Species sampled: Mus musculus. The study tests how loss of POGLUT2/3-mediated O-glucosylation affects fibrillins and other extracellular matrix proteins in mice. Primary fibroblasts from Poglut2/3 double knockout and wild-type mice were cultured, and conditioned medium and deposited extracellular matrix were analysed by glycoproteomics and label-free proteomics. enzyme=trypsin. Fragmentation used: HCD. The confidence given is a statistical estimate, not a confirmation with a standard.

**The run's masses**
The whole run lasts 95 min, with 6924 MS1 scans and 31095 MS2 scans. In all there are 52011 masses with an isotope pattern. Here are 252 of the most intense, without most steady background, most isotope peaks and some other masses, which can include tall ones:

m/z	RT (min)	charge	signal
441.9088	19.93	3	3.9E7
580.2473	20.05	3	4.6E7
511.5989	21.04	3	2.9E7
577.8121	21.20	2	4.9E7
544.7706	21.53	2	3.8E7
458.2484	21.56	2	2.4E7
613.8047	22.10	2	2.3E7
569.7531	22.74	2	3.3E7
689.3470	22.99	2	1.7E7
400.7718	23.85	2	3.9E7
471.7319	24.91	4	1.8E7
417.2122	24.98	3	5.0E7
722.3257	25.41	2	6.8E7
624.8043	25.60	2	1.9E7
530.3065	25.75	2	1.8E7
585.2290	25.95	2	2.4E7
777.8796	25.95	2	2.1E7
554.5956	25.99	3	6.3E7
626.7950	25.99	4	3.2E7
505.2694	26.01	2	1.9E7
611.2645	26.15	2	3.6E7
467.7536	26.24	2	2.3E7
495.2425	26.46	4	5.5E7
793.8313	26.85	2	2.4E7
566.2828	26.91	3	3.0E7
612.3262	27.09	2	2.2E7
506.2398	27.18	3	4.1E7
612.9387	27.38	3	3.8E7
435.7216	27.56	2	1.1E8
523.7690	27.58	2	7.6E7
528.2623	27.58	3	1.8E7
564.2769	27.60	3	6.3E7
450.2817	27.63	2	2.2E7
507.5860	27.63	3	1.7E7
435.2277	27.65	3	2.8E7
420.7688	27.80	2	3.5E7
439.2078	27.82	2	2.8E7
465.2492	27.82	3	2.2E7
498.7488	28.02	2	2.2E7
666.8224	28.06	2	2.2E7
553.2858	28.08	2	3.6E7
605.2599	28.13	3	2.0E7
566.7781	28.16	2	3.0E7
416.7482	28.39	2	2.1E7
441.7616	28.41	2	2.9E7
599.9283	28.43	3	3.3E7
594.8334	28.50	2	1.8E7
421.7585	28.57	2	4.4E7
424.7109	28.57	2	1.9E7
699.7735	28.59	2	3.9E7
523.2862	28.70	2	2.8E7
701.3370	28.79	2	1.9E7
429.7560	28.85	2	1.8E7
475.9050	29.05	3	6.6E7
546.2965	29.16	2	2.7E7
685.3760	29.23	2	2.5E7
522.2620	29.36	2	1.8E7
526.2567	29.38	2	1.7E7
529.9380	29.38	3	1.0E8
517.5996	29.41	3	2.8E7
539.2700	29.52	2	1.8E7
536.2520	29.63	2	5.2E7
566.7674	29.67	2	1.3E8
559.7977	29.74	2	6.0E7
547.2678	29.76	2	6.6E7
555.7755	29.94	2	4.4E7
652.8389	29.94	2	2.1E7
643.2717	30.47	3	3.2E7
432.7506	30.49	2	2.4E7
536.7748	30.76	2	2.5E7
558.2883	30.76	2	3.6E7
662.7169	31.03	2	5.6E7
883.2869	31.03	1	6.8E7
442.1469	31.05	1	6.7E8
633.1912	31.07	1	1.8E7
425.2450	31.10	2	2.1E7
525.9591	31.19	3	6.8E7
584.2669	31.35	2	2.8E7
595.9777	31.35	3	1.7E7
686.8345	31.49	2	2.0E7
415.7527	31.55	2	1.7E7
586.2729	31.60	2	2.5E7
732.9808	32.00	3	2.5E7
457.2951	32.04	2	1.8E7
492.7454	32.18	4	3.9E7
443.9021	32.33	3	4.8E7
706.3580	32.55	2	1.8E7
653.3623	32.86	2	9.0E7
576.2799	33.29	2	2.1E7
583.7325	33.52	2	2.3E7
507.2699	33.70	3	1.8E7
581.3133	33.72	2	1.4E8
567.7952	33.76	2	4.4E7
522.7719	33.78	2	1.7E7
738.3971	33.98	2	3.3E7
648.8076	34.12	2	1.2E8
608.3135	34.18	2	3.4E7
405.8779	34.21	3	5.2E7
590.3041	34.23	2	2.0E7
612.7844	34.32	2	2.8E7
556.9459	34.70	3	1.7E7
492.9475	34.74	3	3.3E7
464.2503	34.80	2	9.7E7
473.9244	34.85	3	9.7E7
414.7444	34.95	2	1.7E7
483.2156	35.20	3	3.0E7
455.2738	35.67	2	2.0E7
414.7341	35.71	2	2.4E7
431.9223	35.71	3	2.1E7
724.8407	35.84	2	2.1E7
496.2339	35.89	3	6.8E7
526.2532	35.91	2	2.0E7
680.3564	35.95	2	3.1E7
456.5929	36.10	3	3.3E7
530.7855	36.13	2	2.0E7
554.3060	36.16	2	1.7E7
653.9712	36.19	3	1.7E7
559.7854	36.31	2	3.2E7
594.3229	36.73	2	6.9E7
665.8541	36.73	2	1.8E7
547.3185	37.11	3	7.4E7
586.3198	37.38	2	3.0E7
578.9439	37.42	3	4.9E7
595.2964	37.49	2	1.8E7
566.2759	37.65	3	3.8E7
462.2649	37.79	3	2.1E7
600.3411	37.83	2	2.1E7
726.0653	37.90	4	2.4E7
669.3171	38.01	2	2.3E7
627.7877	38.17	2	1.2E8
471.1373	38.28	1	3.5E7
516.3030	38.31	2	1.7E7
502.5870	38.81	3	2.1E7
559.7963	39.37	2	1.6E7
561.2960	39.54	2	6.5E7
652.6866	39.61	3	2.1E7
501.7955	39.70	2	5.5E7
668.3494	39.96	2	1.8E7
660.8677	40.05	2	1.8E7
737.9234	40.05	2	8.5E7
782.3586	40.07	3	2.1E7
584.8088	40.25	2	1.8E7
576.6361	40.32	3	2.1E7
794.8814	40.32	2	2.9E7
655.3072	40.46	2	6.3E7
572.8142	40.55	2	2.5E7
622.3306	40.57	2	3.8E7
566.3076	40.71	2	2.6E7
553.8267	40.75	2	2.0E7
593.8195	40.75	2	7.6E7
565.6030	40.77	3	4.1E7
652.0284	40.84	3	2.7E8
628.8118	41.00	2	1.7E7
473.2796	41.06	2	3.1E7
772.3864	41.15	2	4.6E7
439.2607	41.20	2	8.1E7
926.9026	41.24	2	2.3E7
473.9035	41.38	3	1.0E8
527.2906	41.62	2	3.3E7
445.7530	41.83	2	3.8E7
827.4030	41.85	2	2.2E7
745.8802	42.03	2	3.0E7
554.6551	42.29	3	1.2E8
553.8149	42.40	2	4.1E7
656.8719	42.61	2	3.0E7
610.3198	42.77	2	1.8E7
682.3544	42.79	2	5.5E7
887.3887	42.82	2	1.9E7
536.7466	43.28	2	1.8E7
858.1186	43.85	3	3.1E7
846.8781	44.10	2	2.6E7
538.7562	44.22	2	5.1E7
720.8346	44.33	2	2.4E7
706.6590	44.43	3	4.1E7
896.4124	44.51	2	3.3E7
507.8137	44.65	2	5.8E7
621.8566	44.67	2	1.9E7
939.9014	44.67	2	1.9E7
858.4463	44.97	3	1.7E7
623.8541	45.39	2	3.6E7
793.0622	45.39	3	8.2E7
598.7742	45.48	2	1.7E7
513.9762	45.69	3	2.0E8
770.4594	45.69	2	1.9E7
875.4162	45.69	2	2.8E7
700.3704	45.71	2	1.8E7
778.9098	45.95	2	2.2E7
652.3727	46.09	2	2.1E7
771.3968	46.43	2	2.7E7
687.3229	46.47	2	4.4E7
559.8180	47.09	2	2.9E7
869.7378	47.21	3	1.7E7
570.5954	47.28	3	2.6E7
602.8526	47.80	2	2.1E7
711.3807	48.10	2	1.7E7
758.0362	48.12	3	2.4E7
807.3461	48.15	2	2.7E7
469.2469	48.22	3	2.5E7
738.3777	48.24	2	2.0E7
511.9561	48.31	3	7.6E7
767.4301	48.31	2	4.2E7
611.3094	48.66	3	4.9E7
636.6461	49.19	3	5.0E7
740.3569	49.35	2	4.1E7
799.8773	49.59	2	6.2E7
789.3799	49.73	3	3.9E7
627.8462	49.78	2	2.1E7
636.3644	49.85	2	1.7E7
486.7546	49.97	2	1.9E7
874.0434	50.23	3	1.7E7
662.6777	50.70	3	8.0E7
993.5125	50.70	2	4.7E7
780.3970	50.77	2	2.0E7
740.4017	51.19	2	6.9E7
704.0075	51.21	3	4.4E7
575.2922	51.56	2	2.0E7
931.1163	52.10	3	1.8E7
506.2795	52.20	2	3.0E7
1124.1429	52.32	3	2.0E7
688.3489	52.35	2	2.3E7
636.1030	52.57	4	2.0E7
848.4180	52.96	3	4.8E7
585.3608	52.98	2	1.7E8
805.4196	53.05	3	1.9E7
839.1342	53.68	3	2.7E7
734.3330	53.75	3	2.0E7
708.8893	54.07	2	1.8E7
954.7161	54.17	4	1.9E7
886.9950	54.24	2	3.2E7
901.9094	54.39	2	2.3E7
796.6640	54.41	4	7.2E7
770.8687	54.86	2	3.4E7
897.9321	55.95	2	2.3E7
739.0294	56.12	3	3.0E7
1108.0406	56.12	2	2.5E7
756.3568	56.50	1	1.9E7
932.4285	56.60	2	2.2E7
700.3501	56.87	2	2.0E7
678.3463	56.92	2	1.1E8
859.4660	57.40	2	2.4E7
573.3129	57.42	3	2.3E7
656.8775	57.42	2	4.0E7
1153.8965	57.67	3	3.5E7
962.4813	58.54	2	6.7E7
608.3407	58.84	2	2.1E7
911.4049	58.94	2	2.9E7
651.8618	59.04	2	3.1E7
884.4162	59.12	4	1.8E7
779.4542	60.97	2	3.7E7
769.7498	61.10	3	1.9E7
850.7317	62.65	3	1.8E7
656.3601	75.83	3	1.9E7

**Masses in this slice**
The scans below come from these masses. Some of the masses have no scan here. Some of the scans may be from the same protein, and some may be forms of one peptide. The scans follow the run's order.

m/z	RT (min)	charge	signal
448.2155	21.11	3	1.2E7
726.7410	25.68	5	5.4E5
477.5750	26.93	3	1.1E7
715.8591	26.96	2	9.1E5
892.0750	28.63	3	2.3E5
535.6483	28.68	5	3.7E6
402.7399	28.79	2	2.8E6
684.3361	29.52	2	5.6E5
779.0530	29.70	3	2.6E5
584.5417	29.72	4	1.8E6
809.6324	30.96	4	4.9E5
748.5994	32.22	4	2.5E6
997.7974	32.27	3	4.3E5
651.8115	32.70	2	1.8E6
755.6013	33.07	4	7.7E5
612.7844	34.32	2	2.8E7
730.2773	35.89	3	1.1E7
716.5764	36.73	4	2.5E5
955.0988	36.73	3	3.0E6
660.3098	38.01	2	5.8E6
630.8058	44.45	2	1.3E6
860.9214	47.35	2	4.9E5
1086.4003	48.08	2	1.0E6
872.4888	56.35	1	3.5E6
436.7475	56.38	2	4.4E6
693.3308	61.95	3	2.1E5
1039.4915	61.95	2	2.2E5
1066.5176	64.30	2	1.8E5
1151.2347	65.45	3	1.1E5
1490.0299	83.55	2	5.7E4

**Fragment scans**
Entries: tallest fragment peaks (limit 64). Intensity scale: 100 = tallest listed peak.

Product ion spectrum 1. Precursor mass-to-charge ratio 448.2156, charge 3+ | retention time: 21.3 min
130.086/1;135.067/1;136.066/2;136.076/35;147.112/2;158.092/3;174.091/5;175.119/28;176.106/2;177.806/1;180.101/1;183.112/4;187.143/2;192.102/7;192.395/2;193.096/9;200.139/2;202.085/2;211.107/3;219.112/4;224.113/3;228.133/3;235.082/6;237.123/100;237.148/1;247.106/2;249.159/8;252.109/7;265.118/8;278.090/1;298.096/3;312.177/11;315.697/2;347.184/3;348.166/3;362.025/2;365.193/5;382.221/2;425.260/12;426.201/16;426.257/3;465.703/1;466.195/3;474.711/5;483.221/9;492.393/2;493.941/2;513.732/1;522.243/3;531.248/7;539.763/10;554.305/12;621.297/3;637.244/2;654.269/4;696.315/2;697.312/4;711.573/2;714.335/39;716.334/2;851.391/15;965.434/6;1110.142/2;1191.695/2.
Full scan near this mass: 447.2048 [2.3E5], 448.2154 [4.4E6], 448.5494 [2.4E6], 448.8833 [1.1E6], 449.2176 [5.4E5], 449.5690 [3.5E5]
Matches:
- TYLNHC[Carbamidomethyl]ELHR (99%)
Source protein: Follistatin-related protein 1 (Fstl1, Q62356)
Fragment assignments: 175.119 y1 | 312.177 y2 | 425.260 y3 | 554.305 y4 | 714.335 y5 | 851.391 y6 | 426.201 y6++ | 965.434 y7 | 483.221 y7++ | 539.763 y8++ | 621.297 y9++ | 265.118 b2 | 158.092 y1-NH3 | 696.315 y5-H2O | 697.312 y5-NH3 | 474.711 y7-NH3++ | 531.248 y8-NH3++ | 247.106 b2-H2O | 237.123 a2 | 200.139 internal LN-CO | 224.113 internal NH-CO | 228.133 internal LN | 252.109 internal NH | 298.096 internal HC[Carbamidomethyl] | 365.193 internal LNH | 136.076 imm. Y

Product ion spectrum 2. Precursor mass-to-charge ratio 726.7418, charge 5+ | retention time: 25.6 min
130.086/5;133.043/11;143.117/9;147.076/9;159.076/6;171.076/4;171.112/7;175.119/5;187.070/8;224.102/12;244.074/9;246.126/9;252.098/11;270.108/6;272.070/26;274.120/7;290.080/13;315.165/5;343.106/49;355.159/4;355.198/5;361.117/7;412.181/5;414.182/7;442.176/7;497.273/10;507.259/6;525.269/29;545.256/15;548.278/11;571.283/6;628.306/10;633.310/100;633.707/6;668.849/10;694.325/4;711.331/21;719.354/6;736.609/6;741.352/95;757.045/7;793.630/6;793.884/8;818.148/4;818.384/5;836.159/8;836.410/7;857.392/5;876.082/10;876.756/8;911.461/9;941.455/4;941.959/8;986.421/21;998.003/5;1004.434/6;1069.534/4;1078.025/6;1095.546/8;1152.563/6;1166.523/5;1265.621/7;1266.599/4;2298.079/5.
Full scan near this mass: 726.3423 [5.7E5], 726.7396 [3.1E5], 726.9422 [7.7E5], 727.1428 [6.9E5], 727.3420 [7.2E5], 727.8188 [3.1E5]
Matches:
- EC[Carbamidomethyl]AVTEKGEPTC[Carbamidomethyl]LC[Carbamidomethyl]IEQC[Carbamidomethyl]KPHKRPVC[Carbamidomethyl]GSNGK (90%)
Source protein: Follistatin-related protein 1 (Fstl1, Q62356)
Fragment assignments: 668.849 y12++ | 941.455 y16++ | 998.003 y17++ | 1078.025 y18++ | 876.082 y22+++ | 290.080 b2 | 361.117 b3 | 1004.434 b9 | 130.086 y1-NH3 | 272.070 b2-H2O | 343.106 b3-H2O | 442.176 b4-H2O | 857.392 b8-H2O | 986.421 b9-H2O | 315.165 internal EKG | 414.182 internal PVC[Carbamidomethyl]G | 133.043 imm. C(cam) | 941.959 y16++ 13C

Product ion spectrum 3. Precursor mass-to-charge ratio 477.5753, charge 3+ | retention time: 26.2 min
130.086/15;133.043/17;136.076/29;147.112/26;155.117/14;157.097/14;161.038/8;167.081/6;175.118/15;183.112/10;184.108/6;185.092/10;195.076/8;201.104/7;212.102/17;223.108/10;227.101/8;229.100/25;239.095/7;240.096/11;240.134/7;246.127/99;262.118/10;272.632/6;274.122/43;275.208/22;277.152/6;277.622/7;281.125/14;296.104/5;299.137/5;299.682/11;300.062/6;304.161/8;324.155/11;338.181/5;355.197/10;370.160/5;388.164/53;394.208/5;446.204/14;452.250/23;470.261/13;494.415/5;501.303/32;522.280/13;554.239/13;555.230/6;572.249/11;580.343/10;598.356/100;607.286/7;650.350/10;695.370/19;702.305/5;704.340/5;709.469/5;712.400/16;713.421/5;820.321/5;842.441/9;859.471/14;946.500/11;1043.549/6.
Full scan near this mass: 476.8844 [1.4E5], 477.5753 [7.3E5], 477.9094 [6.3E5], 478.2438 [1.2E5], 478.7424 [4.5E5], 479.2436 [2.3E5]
Matches:
- C[Carbamidomethyl]LNPSFNPPEKK (99%)
Source protein: Follistatin-related protein 1 (Fstl1, Q62356)
Fragment assignments: 147.112 y1 | 275.208 y2 | 501.303 y4 | 598.356 y5 | 299.682 y5++ | 712.400 y6 | 859.471 y7 | 946.500 y8 | 1043.549 y9 | 522.280 y9++ | 274.122 b2 | 388.164 b3 | 572.249 b5 | 130.086 y1-NH3 | 580.343 y5-H2O | 695.370 y6-NH3 | 842.441 y7-NH3 | 554.239 b5-H2O | 133.043 a1 | 246.127 a2 | 157.097 internal PS-CO | 167.081 internal PS-H2O | 184.108 internal NP-CO | 185.092 internal PS | 212.102 internal NP | 227.101 internal PE | 262.118 internal FN | 281.125 internal NPS-H2O | 299.137 internal NPS | 324.155 internal PPE | 355.197 internal PEK | 446.204 internal NPSF | 452.250 internal PPEK

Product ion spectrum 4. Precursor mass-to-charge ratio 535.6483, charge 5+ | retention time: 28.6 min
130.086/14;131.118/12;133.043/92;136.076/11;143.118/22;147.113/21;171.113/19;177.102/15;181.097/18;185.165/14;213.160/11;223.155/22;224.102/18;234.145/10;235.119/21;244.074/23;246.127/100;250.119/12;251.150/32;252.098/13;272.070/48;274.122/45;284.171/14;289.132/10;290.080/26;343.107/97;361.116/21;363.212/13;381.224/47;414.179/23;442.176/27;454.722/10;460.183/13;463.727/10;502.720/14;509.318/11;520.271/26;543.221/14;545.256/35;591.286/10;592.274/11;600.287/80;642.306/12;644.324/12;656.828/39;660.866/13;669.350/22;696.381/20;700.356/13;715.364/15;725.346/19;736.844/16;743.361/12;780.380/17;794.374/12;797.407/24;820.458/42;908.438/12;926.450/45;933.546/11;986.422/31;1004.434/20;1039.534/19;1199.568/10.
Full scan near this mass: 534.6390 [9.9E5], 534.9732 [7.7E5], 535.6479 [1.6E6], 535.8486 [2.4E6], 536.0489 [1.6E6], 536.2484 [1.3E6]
Compared with scan 2, this peptide measures about 955.47 Da lighter. The peaks in common include that scan's b2, b3 and b9. Moved by the same mass, divided by the ion's charge: scan 2's y16++ to 463.727 (y7++ here), y17++ to 520.271 (y8++ here), y18++ to 600.287 (y9++ here).
Matches:
- EC[Carbamidomethyl]AVTEKGEPTC[Carbamidomethyl]LC[Carbamidomethyl]IEQC[Carbamidomethyl]KPHK (99%)
Source protein: Follistatin-related protein 1 (Fstl1, Q62356)
Fragment assignments: 147.113 y1 | 284.171 y2 | 381.224 y3 | 509.318 y4 | 669.350 y5 | 797.407 y6 | 926.450 y7 | 463.727 y7++ | 1039.534 y8 | 520.271 y8++ | 1199.568 y9 | 600.287 y9++ | 656.828 y10++ | 736.844 y11++ | 290.080 b2 | 361.116 b3 | 460.183 b4 | 1004.434 b9 | 502.720 b9++ | 130.086 y1-NH3 | 363.212 y3-H2O | 780.380 y6-NH3 | 908.438 y7-H2O | 454.722 y7-H2O++ | 591.286 y9-H2O++ | 272.070 b2-H2O | 343.107 b3-H2O | 442.176 b4-H2O | 543.221 b5-H2O | 986.422 b9-H2O | 143.118 internal AV-CO | 171.113 internal AV | 235.119 internal PH | 246.127 internal C[Carbamidomethyl]L-CO | 274.122 internal C[Carbamidomethyl]L | 289.132 internal C[Carbamidomethyl]K | 133.043 imm. C(cam)

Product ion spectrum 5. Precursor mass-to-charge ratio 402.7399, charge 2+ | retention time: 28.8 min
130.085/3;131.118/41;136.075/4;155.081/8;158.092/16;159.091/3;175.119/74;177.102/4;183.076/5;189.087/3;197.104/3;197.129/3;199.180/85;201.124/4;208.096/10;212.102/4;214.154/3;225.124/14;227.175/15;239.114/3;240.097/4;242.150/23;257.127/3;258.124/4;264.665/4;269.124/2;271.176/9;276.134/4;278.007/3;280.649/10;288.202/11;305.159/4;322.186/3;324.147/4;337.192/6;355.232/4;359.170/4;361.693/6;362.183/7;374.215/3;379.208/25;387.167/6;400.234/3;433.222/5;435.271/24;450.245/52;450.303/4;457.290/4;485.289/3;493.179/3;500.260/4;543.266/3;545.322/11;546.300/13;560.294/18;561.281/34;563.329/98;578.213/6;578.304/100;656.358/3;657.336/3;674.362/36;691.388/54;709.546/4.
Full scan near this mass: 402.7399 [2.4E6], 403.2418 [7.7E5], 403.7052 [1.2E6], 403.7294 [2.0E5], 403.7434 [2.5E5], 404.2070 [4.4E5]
Matches:
- LLQAGFR (99%)
Source protein: Aspartyl aminopeptidase (Dnpep, Q9Z2W0)
Fragment assignments: 175.119 y1 | 322.186 y2 | 379.208 y3 | 450.245 y4 | 578.304 y5 | 691.388 y6 | 227.175 b2 | 355.232 b3 | 158.092 y1-NH3 | 305.159 y2-NH3 | 362.183 y3-NH3 | 433.222 y4-NH3 | 561.281 y5-NH3 | 674.362 y6-NH3 | 199.180 a2 | 214.154 internal LQ-CO | 242.150 internal LQ | 276.134 internal AGF

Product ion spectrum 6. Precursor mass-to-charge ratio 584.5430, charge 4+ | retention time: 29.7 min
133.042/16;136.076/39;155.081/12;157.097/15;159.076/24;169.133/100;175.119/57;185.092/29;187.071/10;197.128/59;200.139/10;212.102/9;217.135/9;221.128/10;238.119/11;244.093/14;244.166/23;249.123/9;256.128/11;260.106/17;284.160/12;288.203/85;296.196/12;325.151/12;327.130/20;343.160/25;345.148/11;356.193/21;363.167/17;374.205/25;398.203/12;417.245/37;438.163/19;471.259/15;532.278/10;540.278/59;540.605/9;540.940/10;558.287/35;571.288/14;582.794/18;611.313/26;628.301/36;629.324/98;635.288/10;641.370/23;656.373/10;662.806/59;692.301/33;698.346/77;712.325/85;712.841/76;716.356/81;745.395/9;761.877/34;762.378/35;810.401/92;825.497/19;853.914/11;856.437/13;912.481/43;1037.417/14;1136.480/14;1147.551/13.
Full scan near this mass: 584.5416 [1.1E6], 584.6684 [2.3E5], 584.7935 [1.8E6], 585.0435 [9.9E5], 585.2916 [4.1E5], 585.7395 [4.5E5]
Matches:
- KSASPSASPVVC[Carbamidomethyl]YQANRDELR (99%)
Source protein: Follistatin-related protein 1 (Fstl1, Q62356)
Fragment assignments: 175.119 y1 | 288.203 y2 | 417.245 y3 | 532.278 y4 | 582.794 y9++ | 662.806 y10++ | 761.877 y12++ | 810.401 y13++ | 540.605 y13+++ | 853.914 y14++ | 374.205 b4 | 471.259 b5 | 558.287 b6 | 629.324 b7 | 716.356 b8 | 912.481 b10 | 856.437 y7-NH3 | 1147.551 y9-NH3 | 356.193 b4-H2O | 540.278 b6-H2O | 611.313 b7-H2O | 698.346 b8-H2O | 398.203 b9-H2O++ | 157.097 internal SP-CO | 159.076 internal SA | 169.133 internal PV-CO | 185.092 internal SP | 197.128 internal PV | 238.119 internal ASP-H2O | 256.128 internal ASP | 260.106 internal VC[Carbamidomethyl] | 284.160 internal SPV | 296.196 internal PVV | 343.160 internal SASP | 363.167 internal YQA | 133.042 imm. C(cam) | 136.076 imm. Y | 540.940 y13+++ 13C | 762.378 y12++ 13C

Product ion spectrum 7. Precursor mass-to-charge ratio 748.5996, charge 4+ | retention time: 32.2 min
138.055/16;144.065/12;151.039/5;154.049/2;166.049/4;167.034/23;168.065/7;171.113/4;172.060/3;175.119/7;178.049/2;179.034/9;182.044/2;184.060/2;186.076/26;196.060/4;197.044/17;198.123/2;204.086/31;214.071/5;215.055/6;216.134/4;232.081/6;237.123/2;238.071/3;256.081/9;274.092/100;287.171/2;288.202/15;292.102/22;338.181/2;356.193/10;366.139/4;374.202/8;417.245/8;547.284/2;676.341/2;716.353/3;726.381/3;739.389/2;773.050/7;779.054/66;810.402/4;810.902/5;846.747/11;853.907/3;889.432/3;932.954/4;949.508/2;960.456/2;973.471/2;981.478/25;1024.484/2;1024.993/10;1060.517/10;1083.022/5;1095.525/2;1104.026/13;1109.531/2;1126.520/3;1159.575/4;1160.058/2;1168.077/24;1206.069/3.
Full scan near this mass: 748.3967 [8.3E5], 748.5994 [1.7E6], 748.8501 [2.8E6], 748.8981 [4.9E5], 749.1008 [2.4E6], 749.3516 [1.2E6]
Matches:
- KSASPSASPVVC[Carbamidomethyl]YQANRDELR and O-linked sugar of composition HexNAc1Hex1NeuAc1 (+656.228 Da), position not fixed by the fragments (90%)
Source protein: Follistatin-related protein 1 (Fstl1, Q62356)
Fragment assignments: 175.119 y1 | 288.202 y2 | 417.245 y3 | 810.402 y13++ | 853.907 y14++ | 889.432 y15++ | 932.954 y16++ | 981.478 y17++ | 1024.993 y18++ | 1060.517 y19++ | 1104.026 y20++ | 216.134 b2 | 287.171 b3 | 374.202 b4 | 716.353 b8 | 1024.484 b19++ | 1095.525 y20-NH3++ | 198.123 b2-H2O | 356.193 b4-H2O | 138.055 HexNAc fragment oxonium | 144.065 HexNAc fragment oxonium | 168.065 HexNAc-2H2O oxonium | 186.076 HexNAc-H2O oxonium | 204.086 HexNAc oxonium | 274.092 NeuAc-H2O oxonium | 292.102 NeuAc oxonium | 366.139 HexHexNAc oxonium | 779.054 Y0+++ | 846.747 Y1+++ | 1168.077 Y0++ | 810.902 y13++ 13C

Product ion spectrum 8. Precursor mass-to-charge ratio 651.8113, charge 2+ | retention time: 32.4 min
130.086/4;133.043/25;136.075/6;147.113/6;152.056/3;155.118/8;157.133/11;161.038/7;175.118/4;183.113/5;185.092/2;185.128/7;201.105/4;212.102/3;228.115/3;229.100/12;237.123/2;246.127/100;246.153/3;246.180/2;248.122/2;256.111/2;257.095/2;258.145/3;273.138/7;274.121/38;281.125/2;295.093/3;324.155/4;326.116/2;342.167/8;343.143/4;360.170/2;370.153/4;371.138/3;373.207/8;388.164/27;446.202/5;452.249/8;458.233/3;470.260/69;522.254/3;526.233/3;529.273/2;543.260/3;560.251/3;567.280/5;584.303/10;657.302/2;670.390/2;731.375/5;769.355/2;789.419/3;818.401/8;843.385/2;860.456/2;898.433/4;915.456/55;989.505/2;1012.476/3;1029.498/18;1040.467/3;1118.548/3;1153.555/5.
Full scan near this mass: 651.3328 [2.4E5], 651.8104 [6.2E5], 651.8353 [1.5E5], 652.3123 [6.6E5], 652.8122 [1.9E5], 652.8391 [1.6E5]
Against scan 3, the neutral mass is about 128.10 Da lighter. Recurring here: that scan's b2, b3 and y1. Shifted by that mass: that scan's y4 to 373.207 (y3 here), y5 to 470.260 (y4 here), y6 to 584.303 (y5 here), y7 to 731.375 (y6 here), y8 to 818.401 (y7 here).
Matches:
- C[Carbamidomethyl]LNPSFNPPEK (99%)
Source protein: Follistatin-related protein 1 (Fstl1, Q62356)
Fragment assignments: 147.113 y1 | 373.207 y3 | 470.260 y4 | 584.303 y5 | 731.375 y6 | 818.401 y7 | 915.456 y8 | 458.233 y8++ | 1029.498 y9 | 274.121 b2 | 388.164 b3 | 130.086 y1-NH3 | 258.145 y2-H2O | 452.249 y4-H2O | 567.280 y5-NH3 | 898.433 y8-NH3 | 1012.476 y9-NH3 | 256.111 b2-H2O | 370.153 b3-H2O | 371.138 b3-NH3 | 133.043 a1 | 246.127 a2 | 360.170 a3 | 185.092 internal PS | 212.102 internal NP | 324.155 internal PPE | 446.202 internal NPSF

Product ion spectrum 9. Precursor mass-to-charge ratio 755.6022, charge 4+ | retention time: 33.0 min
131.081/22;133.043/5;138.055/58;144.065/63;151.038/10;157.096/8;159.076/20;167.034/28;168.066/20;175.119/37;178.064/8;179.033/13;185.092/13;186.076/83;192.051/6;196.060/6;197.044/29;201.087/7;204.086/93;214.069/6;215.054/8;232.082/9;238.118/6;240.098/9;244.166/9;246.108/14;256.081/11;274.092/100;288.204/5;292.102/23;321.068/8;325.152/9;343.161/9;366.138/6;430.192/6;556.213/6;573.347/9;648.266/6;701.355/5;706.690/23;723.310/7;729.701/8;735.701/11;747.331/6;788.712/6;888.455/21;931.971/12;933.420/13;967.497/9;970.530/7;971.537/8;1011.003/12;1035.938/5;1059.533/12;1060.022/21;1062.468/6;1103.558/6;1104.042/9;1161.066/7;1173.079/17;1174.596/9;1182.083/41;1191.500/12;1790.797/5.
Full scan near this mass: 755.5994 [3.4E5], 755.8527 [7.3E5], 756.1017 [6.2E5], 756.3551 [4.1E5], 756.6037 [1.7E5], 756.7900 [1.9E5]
Matches:
- SASPSASPVVC[Carbamidomethyl]YQANRDELRR and O-linked sugar of composition HexNAc1Hex1NeuAc1 (+656.228 Da), position not fixed by the fragments (90%)
Source protein: Follistatin-related protein 1 (Fstl1, Q62356)
Fragment assignments: 175.119 y1 | 573.347 y4 | 888.455 y14++ | 931.971 y15++ | 967.497 y16++ | 1011.003 y17++ | 1059.533 y18++ | 706.690 y18+++ | 735.701 y19+++ | 159.076 b2 | 246.108 b3 | 343.161 b4 | 430.192 b5 | 1790.797 b17 | 325.152 b4-H2O | 131.081 a2 | 138.055 HexNAc fragment oxonium | 144.065 HexNAc fragment oxonium | 168.066 HexNAc-2H2O oxonium | 186.076 HexNAc-H2O oxonium | 204.086 HexNAc oxonium | 274.092 NeuAc-H2O oxonium | 292.102 NeuAc oxonium | 366.138 HexHexNAc oxonium | 1182.083 Y0++ | 157.096 internal SP-CO | 185.092 internal SP | 133.043 imm. C(cam)

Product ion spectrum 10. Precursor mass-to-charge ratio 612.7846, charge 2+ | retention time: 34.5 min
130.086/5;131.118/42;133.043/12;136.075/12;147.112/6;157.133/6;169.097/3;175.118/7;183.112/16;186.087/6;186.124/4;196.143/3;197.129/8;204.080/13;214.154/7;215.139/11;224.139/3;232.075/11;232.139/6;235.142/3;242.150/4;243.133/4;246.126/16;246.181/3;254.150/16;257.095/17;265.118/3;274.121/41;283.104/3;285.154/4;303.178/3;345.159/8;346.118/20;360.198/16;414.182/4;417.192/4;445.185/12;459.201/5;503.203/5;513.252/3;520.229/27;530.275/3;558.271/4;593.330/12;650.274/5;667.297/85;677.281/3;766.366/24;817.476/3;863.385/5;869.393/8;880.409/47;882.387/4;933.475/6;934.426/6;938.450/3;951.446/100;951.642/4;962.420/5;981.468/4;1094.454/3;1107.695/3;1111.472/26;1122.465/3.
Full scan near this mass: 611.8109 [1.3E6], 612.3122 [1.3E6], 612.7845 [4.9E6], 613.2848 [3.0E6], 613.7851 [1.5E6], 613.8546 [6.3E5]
Matches:
- IC[Carbamidomethyl]ANVFC[Carbamidomethyl]GAGR (99%)
Source protein: Follistatin-related protein 1 (Fstl1, Q62356)
Fragment assignments: 175.118 y1 | 232.139 y2 | 303.178 y3 | 360.198 y4 | 520.229 y5 | 667.297 y6 | 766.366 y7 | 880.409 y8 | 951.446 y9 | 1111.472 y10 | 274.121 b2 | 345.159 b3 | 459.201 b4 | 558.271 b5 | 503.203 y5-NH3 | 650.274 y6-NH3 | 863.385 y8-NH3 | 934.426 y9-NH3 | 1094.454 y10-NH3 | 246.126 a2 | 530.275 a5 | 186.087 internal AN | 204.080 internal C[Carbamidomethyl]A-CO | 232.075 internal C[Carbamidomethyl]A | 285.154 internal ANV | 346.118 internal C[Carbamidomethyl]AN | 445.185 internal C[Carbamidomethyl]ANV | 133.043 imm. C(cam)

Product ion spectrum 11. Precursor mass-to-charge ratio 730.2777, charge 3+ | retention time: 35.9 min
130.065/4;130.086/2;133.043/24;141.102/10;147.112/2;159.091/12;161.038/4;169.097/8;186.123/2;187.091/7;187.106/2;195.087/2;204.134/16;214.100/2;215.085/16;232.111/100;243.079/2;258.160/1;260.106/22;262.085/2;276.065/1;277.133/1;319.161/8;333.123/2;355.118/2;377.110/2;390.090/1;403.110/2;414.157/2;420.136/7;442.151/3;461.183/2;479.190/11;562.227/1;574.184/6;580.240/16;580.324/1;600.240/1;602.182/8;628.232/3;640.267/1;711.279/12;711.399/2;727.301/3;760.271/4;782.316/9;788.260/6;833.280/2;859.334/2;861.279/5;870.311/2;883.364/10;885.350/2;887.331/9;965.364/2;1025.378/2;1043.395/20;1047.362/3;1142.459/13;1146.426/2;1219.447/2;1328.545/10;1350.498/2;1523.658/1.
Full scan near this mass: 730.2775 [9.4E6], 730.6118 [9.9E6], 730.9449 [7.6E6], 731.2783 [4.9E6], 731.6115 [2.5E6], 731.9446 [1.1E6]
Matches:
- C[Carbamidomethyl]VC[Carbamidomethyl]SC[Carbamidomethyl]GHWVC[Carbamidomethyl]TAMTC[Carbamidomethyl]DGK (99%)
Source protein: Follistatin-related protein 1 (Fstl1, Q62356)
Fragment assignments: 147.112 y1 | 204.134 y2 | 319.161 y3 | 479.190 y4 | 580.240 y5 | 711.279 y6 | 782.316 y7 | 883.364 y8 | 1043.395 y9 | 1142.459 y10 | 1328.545 y11 | 885.350 y15++ | 965.364 y16++ | 260.106 b2 | 420.136 b3 | 861.279 b7 | 1047.362 b8 | 1146.426 b9 | 130.086 y1-NH3 | 186.123 y2-H2O | 187.106 y2-NH3 | 461.183 y4-H2O | 562.227 y5-H2O | 1025.378 y9-H2O | 133.043 a1 | 232.111 a2 | 833.280 a7 | 195.087 internal GH | 262.085 internal C[Carbamidomethyl]T | 276.065 internal C[Carbamidomethyl]D | 333.123 internal C[Carbamidomethyl]TA | 355.118 internal C[Carbamidomethyl]GH | 377.110 internal TC[Carbamidomethyl]D | 442.151 internal SC[Carbamidomethyl]GH | 159.091 imm. W

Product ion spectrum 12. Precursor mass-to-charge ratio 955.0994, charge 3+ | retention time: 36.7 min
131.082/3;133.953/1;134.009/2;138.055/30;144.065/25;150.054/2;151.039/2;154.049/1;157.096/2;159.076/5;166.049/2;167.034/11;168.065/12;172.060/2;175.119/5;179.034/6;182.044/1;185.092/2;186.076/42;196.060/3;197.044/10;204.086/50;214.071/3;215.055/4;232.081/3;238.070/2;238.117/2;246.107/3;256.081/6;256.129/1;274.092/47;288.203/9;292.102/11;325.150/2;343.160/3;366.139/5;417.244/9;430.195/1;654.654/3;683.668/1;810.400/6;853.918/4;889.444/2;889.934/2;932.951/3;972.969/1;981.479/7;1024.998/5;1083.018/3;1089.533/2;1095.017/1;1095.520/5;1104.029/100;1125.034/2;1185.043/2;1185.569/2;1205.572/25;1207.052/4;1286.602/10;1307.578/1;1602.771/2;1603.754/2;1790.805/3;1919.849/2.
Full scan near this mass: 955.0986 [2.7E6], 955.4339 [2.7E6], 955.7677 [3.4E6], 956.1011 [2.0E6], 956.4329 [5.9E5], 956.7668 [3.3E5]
Matches:
- SASPSASPVVC[Carbamidomethyl]YQANRDELR with O-linked sugar of composition HexNAc1Hex1NeuAc1 (+656.228 Da); the site is not settled (90%)
Source protein: Follistatin-related protein 1 (Fstl1, Q62356)
Fragment assignments: 175.119 y1 | 288.203 y2 | 417.244 y3 | 810.400 y13++ | 853.918 y14++ | 889.444 y15++ | 932.951 y16++ | 981.479 y17++ | 654.654 y17+++ | 1024.998 y18++ | 683.668 y18+++ | 159.076 b2 | 246.107 b3 | 343.160 b4 | 430.195 b5 | 1790.805 b17 | 1919.849 b18 | 1307.578 y10-NH3 | 1602.771 y13-NH3 | 972.969 y17-NH3++ | 325.150 b4-H2O | 131.082 a2 | 138.055 HexNAc fragment oxonium | 144.065 HexNAc fragment oxonium | 168.065 HexNAc-2H2O oxonium | 186.076 HexNAc-H2O oxonium | 204.086 HexNAc oxonium | 274.092 NeuAc-H2O oxonium | 292.102 NeuAc oxonium | 366.139 HexHexNAc oxonium | 1104.029 Y0++ | 1205.572 Y1++ | 157.096 internal SP-CO | 185.092 internal SP | 238.117 internal ASP-H2O | 256.129 internal ASP

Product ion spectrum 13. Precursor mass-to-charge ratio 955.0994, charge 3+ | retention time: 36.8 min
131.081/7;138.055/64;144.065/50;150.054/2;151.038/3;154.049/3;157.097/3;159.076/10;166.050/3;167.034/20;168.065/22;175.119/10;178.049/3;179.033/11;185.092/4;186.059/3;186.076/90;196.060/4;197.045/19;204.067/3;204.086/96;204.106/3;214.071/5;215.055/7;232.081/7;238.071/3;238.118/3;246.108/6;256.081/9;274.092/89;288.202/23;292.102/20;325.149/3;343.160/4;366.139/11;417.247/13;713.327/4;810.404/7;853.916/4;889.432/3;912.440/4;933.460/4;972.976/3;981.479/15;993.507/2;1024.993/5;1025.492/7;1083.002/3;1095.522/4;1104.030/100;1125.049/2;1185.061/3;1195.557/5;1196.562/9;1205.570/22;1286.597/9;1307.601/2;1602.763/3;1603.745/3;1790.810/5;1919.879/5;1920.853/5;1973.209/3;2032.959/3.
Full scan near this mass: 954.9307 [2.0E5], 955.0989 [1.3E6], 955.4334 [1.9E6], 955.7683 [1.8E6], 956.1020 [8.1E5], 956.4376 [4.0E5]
Matches:
- SASPSASPVVC[Carbamidomethyl]YQANRDELR, carrying O-linked sugar of composition HexNAc1Hex1NeuAc1 (+656.228 Da) at an undetermined site (90%)
Source protein: Follistatin-related protein 1 (Fstl1, Q62356)
Fragment assignments: 175.119 y1 | 288.202 y2 | 417.247 y3 | 810.404 y13++ | 853.916 y14++ | 889.432 y15++ | 981.479 y17++ | 1024.993 y18++ | 159.076 b2 | 246.108 b3 | 343.160 b4 | 1790.810 b17 | 1602.763 y13-NH3 | 325.149 b4-H2O | 131.081 a2 | 138.055 HexNAc fragment oxonium | 144.065 HexNAc fragment oxonium | 168.065 HexNAc-2H2O oxonium | 186.076 HexNAc-H2O oxonium | 204.086 HexNAc oxonium | 274.092 NeuAc-H2O oxonium | 292.102 NeuAc oxonium | 366.139 HexHexNAc oxonium | 1104.030 Y0++ | 1205.570 Y1++ | 157.097 internal SP-CO | 185.092 internal SP | 1025.492 y18++ 13C

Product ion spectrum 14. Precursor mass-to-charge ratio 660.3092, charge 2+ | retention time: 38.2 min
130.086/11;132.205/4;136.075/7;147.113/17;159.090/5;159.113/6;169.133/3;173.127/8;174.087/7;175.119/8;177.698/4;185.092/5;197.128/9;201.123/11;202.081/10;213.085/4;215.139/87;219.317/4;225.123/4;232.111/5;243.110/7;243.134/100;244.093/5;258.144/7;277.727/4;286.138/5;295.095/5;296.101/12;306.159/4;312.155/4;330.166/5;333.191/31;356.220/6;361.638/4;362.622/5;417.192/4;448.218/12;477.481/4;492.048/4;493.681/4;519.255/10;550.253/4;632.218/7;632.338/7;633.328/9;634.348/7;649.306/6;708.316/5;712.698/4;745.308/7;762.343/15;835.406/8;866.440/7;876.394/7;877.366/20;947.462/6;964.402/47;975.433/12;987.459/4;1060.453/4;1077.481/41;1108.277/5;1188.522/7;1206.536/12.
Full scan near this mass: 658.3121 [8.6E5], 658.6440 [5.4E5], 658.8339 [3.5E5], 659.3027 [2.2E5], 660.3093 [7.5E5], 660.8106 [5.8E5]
Matches:
- IELSDENADWK (99%)
Source protein: Follistatin-related protein 1 (Fstl1, Q62356)
Fragment assignments: 147.113 y1 | 333.191 y2 | 448.218 y3 | 519.255 y4 | 762.343 y6 | 877.366 y7 | 964.402 y8 | 1077.481 y9 | 1206.536 y10 | 243.134 b2 | 356.220 b3 | 130.086 y1-NH3 | 745.308 y6-NH3 | 1060.453 y9-NH3 | 1188.522 y10-H2O | 225.123 b2-H2O | 215.139 a2 | 173.127 internal LS-CO | 201.123 internal LS | 244.093 internal EN | 312.155 internal ELS-H2O | 330.166 internal ELS | 159.090 imm. W

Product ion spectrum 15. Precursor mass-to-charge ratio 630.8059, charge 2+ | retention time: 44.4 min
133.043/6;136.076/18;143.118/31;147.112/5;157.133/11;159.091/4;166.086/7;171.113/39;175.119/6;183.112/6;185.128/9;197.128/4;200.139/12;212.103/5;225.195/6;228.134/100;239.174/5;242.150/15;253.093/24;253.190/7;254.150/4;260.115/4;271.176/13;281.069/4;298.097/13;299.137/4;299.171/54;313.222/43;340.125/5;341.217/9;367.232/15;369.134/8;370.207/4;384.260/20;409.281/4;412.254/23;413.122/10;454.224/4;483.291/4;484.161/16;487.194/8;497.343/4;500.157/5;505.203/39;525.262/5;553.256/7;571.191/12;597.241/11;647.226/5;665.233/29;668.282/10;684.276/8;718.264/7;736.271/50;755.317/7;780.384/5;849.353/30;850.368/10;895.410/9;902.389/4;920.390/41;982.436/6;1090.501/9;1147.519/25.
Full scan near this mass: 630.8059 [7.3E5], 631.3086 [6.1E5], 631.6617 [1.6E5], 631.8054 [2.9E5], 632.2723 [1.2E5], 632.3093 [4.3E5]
Matches: no reliable match

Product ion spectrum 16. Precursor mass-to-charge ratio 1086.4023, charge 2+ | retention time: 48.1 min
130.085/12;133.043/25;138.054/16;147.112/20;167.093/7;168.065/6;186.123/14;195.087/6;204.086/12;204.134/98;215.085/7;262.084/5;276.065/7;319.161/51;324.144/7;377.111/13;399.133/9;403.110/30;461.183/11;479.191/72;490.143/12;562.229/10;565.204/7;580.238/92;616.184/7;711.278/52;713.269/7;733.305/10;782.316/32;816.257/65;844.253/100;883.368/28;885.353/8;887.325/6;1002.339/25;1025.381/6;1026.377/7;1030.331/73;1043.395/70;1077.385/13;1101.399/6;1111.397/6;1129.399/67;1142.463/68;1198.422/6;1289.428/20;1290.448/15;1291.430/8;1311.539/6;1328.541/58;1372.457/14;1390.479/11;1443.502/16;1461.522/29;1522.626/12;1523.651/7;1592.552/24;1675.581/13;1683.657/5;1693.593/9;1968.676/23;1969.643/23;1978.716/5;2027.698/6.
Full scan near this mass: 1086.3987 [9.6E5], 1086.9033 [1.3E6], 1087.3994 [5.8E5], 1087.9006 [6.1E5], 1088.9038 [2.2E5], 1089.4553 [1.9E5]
Relative to scan 11, this peptide measures about 17.02 Da lighter. Shared peaks include that scan's y5, y6, y7, y8, y9, y10, y11 and y15++. Moved by the same mass: scan 11's b3 to 403.110, b7 to 844.253, b8 to 1030.331, b9 to 1129.399.
Matches:
- C[Pyro-carbamidomethyl]VC[Carbamidomethyl]SC[Carbamidomethyl]GHWVC[Carbamidomethyl]TAMTC[Carbamidomethyl]DGK (75%)
Source protein: Follistatin-related protein 1 (Fstl1, Q62356), if the peptide is right
Fragment assignments: 147.112 y1 | 204.134 y2 | 319.161 y3 | 479.191 y4 | 580.238 y5 | 711.278 y6 | 782.316 y7 | 883.368 y8 | 1043.395 y9 | 1142.463 y10 | 1328.541 y11 | 733.305 y12++ | 1522.626 y13 | 885.353 y15++ | 403.110 b3 | 490.143 b4 | 844.253 b7 | 1030.331 b8 | 1129.399 b9 | 565.204 b9++ | 1289.428 b10 | 1390.479 b11 | 1461.522 b12 | 1592.552 b13 | 1693.593 b14 | 1968.676 b16 | 130.085 y1-NH3 | 186.123 y2-H2O | 461.183 y4-H2O | 562.229 y5-H2O | 1025.381 y9-H2O | 1026.377 y9-NH3 | 1111.397 b9-H2O | 1372.457 b11-H2O | 1443.502 b12-H2O | 1675.581 b14-H2O | 215.085 a2 | 816.257 a7 | 1002.339 a8 | 1101.399 a9 | 1077.385 prec-H2O++ | 167.093 internal GH-CO | 195.087 internal GH | 262.084 internal C[Carbamidomethyl]T | 276.065 internal C[Carbamidomethyl]D | 324.144 internal HW | 377.111 internal TC[Carbamidomethyl]D | 133.043 imm. C(cam)

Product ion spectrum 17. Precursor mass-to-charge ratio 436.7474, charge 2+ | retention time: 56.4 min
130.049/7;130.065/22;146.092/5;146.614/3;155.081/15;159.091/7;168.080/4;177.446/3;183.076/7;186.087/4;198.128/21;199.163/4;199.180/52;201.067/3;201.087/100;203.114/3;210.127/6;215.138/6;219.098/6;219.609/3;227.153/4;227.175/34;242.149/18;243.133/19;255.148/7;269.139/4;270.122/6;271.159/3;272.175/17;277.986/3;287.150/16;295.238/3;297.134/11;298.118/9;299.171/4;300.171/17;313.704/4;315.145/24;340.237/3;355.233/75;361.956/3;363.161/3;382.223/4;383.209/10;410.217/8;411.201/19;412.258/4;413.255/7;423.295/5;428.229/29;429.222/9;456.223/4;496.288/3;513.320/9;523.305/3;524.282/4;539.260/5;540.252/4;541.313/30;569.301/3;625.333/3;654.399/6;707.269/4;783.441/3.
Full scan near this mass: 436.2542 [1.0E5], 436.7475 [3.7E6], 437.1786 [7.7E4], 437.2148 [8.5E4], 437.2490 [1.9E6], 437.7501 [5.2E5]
Matches:
- LIQWLEA (90%)
Source protein: Follistatin-related protein 1 (Fstl1, Q62356)
Fragment assignments: 219.098 y2 | 227.175 b2 | 355.233 b3 | 541.313 b4 | 654.399 b5 | 783.441 b6 | 201.087 y2-H2O | 523.305 b4-H2O | 524.282 b4-NH3 | 199.180 a2 | 513.320 a4 | 215.138 internal LE-CO | 242.149 internal IQ | 243.133 internal LE | 272.175 internal WL-CO | 287.150 internal QW-CO | 300.171 internal WL | 315.145 internal QW | 428.229 internal IQW | 159.091 imm. W

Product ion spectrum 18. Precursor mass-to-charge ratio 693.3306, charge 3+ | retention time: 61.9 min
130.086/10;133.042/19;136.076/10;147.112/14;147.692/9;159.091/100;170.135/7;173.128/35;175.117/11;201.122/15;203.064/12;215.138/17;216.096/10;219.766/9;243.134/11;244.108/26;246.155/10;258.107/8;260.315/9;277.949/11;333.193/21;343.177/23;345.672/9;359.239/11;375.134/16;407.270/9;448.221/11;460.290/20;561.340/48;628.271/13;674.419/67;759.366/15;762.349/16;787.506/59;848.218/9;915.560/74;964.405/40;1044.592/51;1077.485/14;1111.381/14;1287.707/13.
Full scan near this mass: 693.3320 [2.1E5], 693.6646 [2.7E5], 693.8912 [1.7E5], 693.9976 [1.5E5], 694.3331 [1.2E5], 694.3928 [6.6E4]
Relative to scan 14, this peptide measures about 758.37 Da heavier. Shared peaks include that scan's y1, y2, y3, y6, y8 and y9.
Matches:
- SLC[Carbamidomethyl]VDALIELSDENADWK (90%)
Source protein: Follistatin-related protein 1 (Fstl1, Q62356)
Fragment assignments: 147.112 y1 | 333.193 y2 | 448.221 y3 | 762.349 y6 | 964.405 y8 | 1077.485 y9 | 201.122 b2 | 759.366 b7 | 130.086 y1-NH3 | 216.096 y3-NH3++ | 628.271 b6-H2O | 173.128 a2 | 375.134 internal C[Carbamidomethyl]VD | 133.042 imm. C(cam) | 159.091 imm. W

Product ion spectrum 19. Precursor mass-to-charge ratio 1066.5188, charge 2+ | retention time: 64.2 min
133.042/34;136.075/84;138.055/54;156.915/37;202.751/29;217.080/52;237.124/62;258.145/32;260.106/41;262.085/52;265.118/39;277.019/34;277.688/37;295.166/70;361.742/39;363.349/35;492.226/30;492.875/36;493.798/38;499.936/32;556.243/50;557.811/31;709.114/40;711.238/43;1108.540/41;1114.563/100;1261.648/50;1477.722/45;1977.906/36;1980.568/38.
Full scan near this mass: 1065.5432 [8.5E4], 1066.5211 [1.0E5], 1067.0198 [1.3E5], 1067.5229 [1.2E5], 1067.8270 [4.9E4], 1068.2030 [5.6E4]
Matches:
- KVNAEGTVDTVFSEVC[Carbamidomethyl]TYL (90%)
Source protein: Adenylate kinase isoenzyme 1 (Ak1, Q9R0Y5)
Fragment assignments: 295.166 y2 | 556.243 y4 | 1114.563 b11 | 1261.648 b12 | 1477.722 b14 | 258.145 internal GTV | 133.042 imm. C(cam) | 136.075 imm. Y

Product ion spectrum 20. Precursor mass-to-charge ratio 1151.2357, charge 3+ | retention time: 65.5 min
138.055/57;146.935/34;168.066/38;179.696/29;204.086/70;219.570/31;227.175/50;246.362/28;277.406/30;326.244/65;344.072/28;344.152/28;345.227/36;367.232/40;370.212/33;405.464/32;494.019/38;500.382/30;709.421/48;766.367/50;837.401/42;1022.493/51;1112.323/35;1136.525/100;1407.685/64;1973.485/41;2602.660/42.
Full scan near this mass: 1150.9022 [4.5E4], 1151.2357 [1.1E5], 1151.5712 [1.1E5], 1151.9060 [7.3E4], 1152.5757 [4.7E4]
Matches:
- LLVISAPNDEDWAYSQQLSALNGQAC[Carbamidomethyl]NFGLR as its M+1 isotope (85%)
Source protein: Coiled-coil domain-containing protein 80 (Ccdc80, Q8R2G6)
Fragment assignments: 345.227 y3 | 766.367 y6 | 837.401 y7 | 1022.493 y9 | 1136.525 y10 | 1407.685 y13 | 227.175 b2 | 326.244 b3 | 370.212 internal QQL

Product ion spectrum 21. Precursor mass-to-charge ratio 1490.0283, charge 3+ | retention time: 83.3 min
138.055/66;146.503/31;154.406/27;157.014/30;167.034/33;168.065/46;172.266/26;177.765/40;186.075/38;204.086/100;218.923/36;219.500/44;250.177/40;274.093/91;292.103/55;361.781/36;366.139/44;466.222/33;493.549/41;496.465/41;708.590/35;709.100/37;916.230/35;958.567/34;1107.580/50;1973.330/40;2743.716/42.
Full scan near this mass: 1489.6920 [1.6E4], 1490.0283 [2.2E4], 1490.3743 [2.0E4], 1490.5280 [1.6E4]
Matches: unidentified

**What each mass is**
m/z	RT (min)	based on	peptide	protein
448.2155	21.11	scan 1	TYLNHC[Carbamidomethyl]ELHR	Fstl1
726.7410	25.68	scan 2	EC[Carbamidomethyl]AVTEKGEPTC[Carbamidomethyl]LC[Carbamidomethyl]IEQC[Carbamidomethyl]KPHKRPVC[Carbamidomethyl]GSNGK	Fstl1
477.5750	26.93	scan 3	C[Carbamidomethyl]LNPSFNPPEKK	Fstl1
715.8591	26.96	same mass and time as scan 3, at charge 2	C[Carbamidomethyl]LNPSFNPPEKK	Fstl1
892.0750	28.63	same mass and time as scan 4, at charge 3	EC[Carbamidomethyl]AVTEKGEPTC[Carbamidomethyl]LC[Carbamidomethyl]IEQC[Carbamidomethyl]KPHK	Fstl1
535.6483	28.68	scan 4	EC[Carbamidomethyl]AVTEKGEPTC[Carbamidomethyl]LC[Carbamidomethyl]IEQC[Carbamidomethyl]KPHK	Fstl1
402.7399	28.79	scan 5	LLQAGFR	Dnpep
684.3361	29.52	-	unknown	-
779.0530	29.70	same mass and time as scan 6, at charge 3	KSASPSASPVVC[Carbamidomethyl]YQANRDELR	Fstl1
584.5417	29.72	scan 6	KSASPSASPVVC[Carbamidomethyl]YQANRDELR	Fstl1
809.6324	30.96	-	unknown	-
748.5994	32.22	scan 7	KSASPSASPVVC[Carbamidomethyl]YQANRDELR plus O-linked sugar of composition HexNAc1Hex1NeuAc1 (+656.228 Da), site not determined	Fstl1
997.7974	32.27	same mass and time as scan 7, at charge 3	KSASPSASPVVC[Carbamidomethyl]YQANRDELR and O-linked sugar of composition HexNAc1Hex1NeuAc1 (+656.228 Da), position not fixed by the fragments	Fstl1
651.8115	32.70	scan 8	C[Carbamidomethyl]LNPSFNPPEK	Fstl1
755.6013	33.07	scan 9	SASPSASPVVC[Carbamidomethyl]YQANRDELRR with O-linked sugar of composition HexNAc1Hex1NeuAc1 (+656.228 Da); the site is not settled	Fstl1
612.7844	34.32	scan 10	IC[Carbamidomethyl]ANVFC[Carbamidomethyl]GAGR	Fstl1
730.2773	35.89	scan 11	C[Carbamidomethyl]VC[Carbamidomethyl]SC[Carbamidomethyl]GHWVC[Carbamidomethyl]TAMTC[Carbamidomethyl]DGK	Fstl1
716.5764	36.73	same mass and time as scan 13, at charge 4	SASPSASPVVC[Carbamidomethyl]YQANRDELR with O-linked sugar of composition HexNAc1Hex1NeuAc1 (+656.228 Da); the site is not settled	Fstl1
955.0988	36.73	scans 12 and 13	SASPSASPVVC[Carbamidomethyl]YQANRDELR with O-linked sugar of composition HexNAc1Hex1NeuAc1 (+656.228 Da) (unlocalised)	Fstl1
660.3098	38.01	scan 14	IELSDENADWK	Fstl1
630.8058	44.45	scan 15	unknown	-
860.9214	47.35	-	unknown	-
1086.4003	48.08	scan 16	C[Pyro-carbamidomethyl]VC[Carbamidomethyl]SC[Carbamidomethyl]GHWVC[Carbamidomethyl]TAMTC[Carbamidomethyl]DGK (uncertain)	Fstl1, if the peptide is right
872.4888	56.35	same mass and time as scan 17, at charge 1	LIQWLEA	Fstl1
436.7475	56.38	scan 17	LIQWLEA	Fstl1
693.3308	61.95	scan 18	SLC[Carbamidomethyl]VDALIELSDENADWK	Fstl1
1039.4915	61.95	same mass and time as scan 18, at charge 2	SLC[Carbamidomethyl]VDALIELSDENADWK	Fstl1
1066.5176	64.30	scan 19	KVNAEGTVDTVFSEVC[Carbamidomethyl]TYL	Ak1
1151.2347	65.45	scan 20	LLVISAPNDEDWAYSQQLSALNGQAC[Carbamidomethyl]NFGLR as its M+1 isotope	Ccdc80
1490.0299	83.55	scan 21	unknown	-

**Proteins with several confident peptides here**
- Scans 1, 2, 3, 4, 6, 7, 8, 9, 10, 11, 12, 13, 14, 17 and 18: 13 peptides of Follistatin-related protein 1 (Fstl1, Q62356). These scans cover residues 28-79, 100-121, 123-129, 193-210, 219-230 and 251-268 of its 306 residues. Scan 16 may belong here too.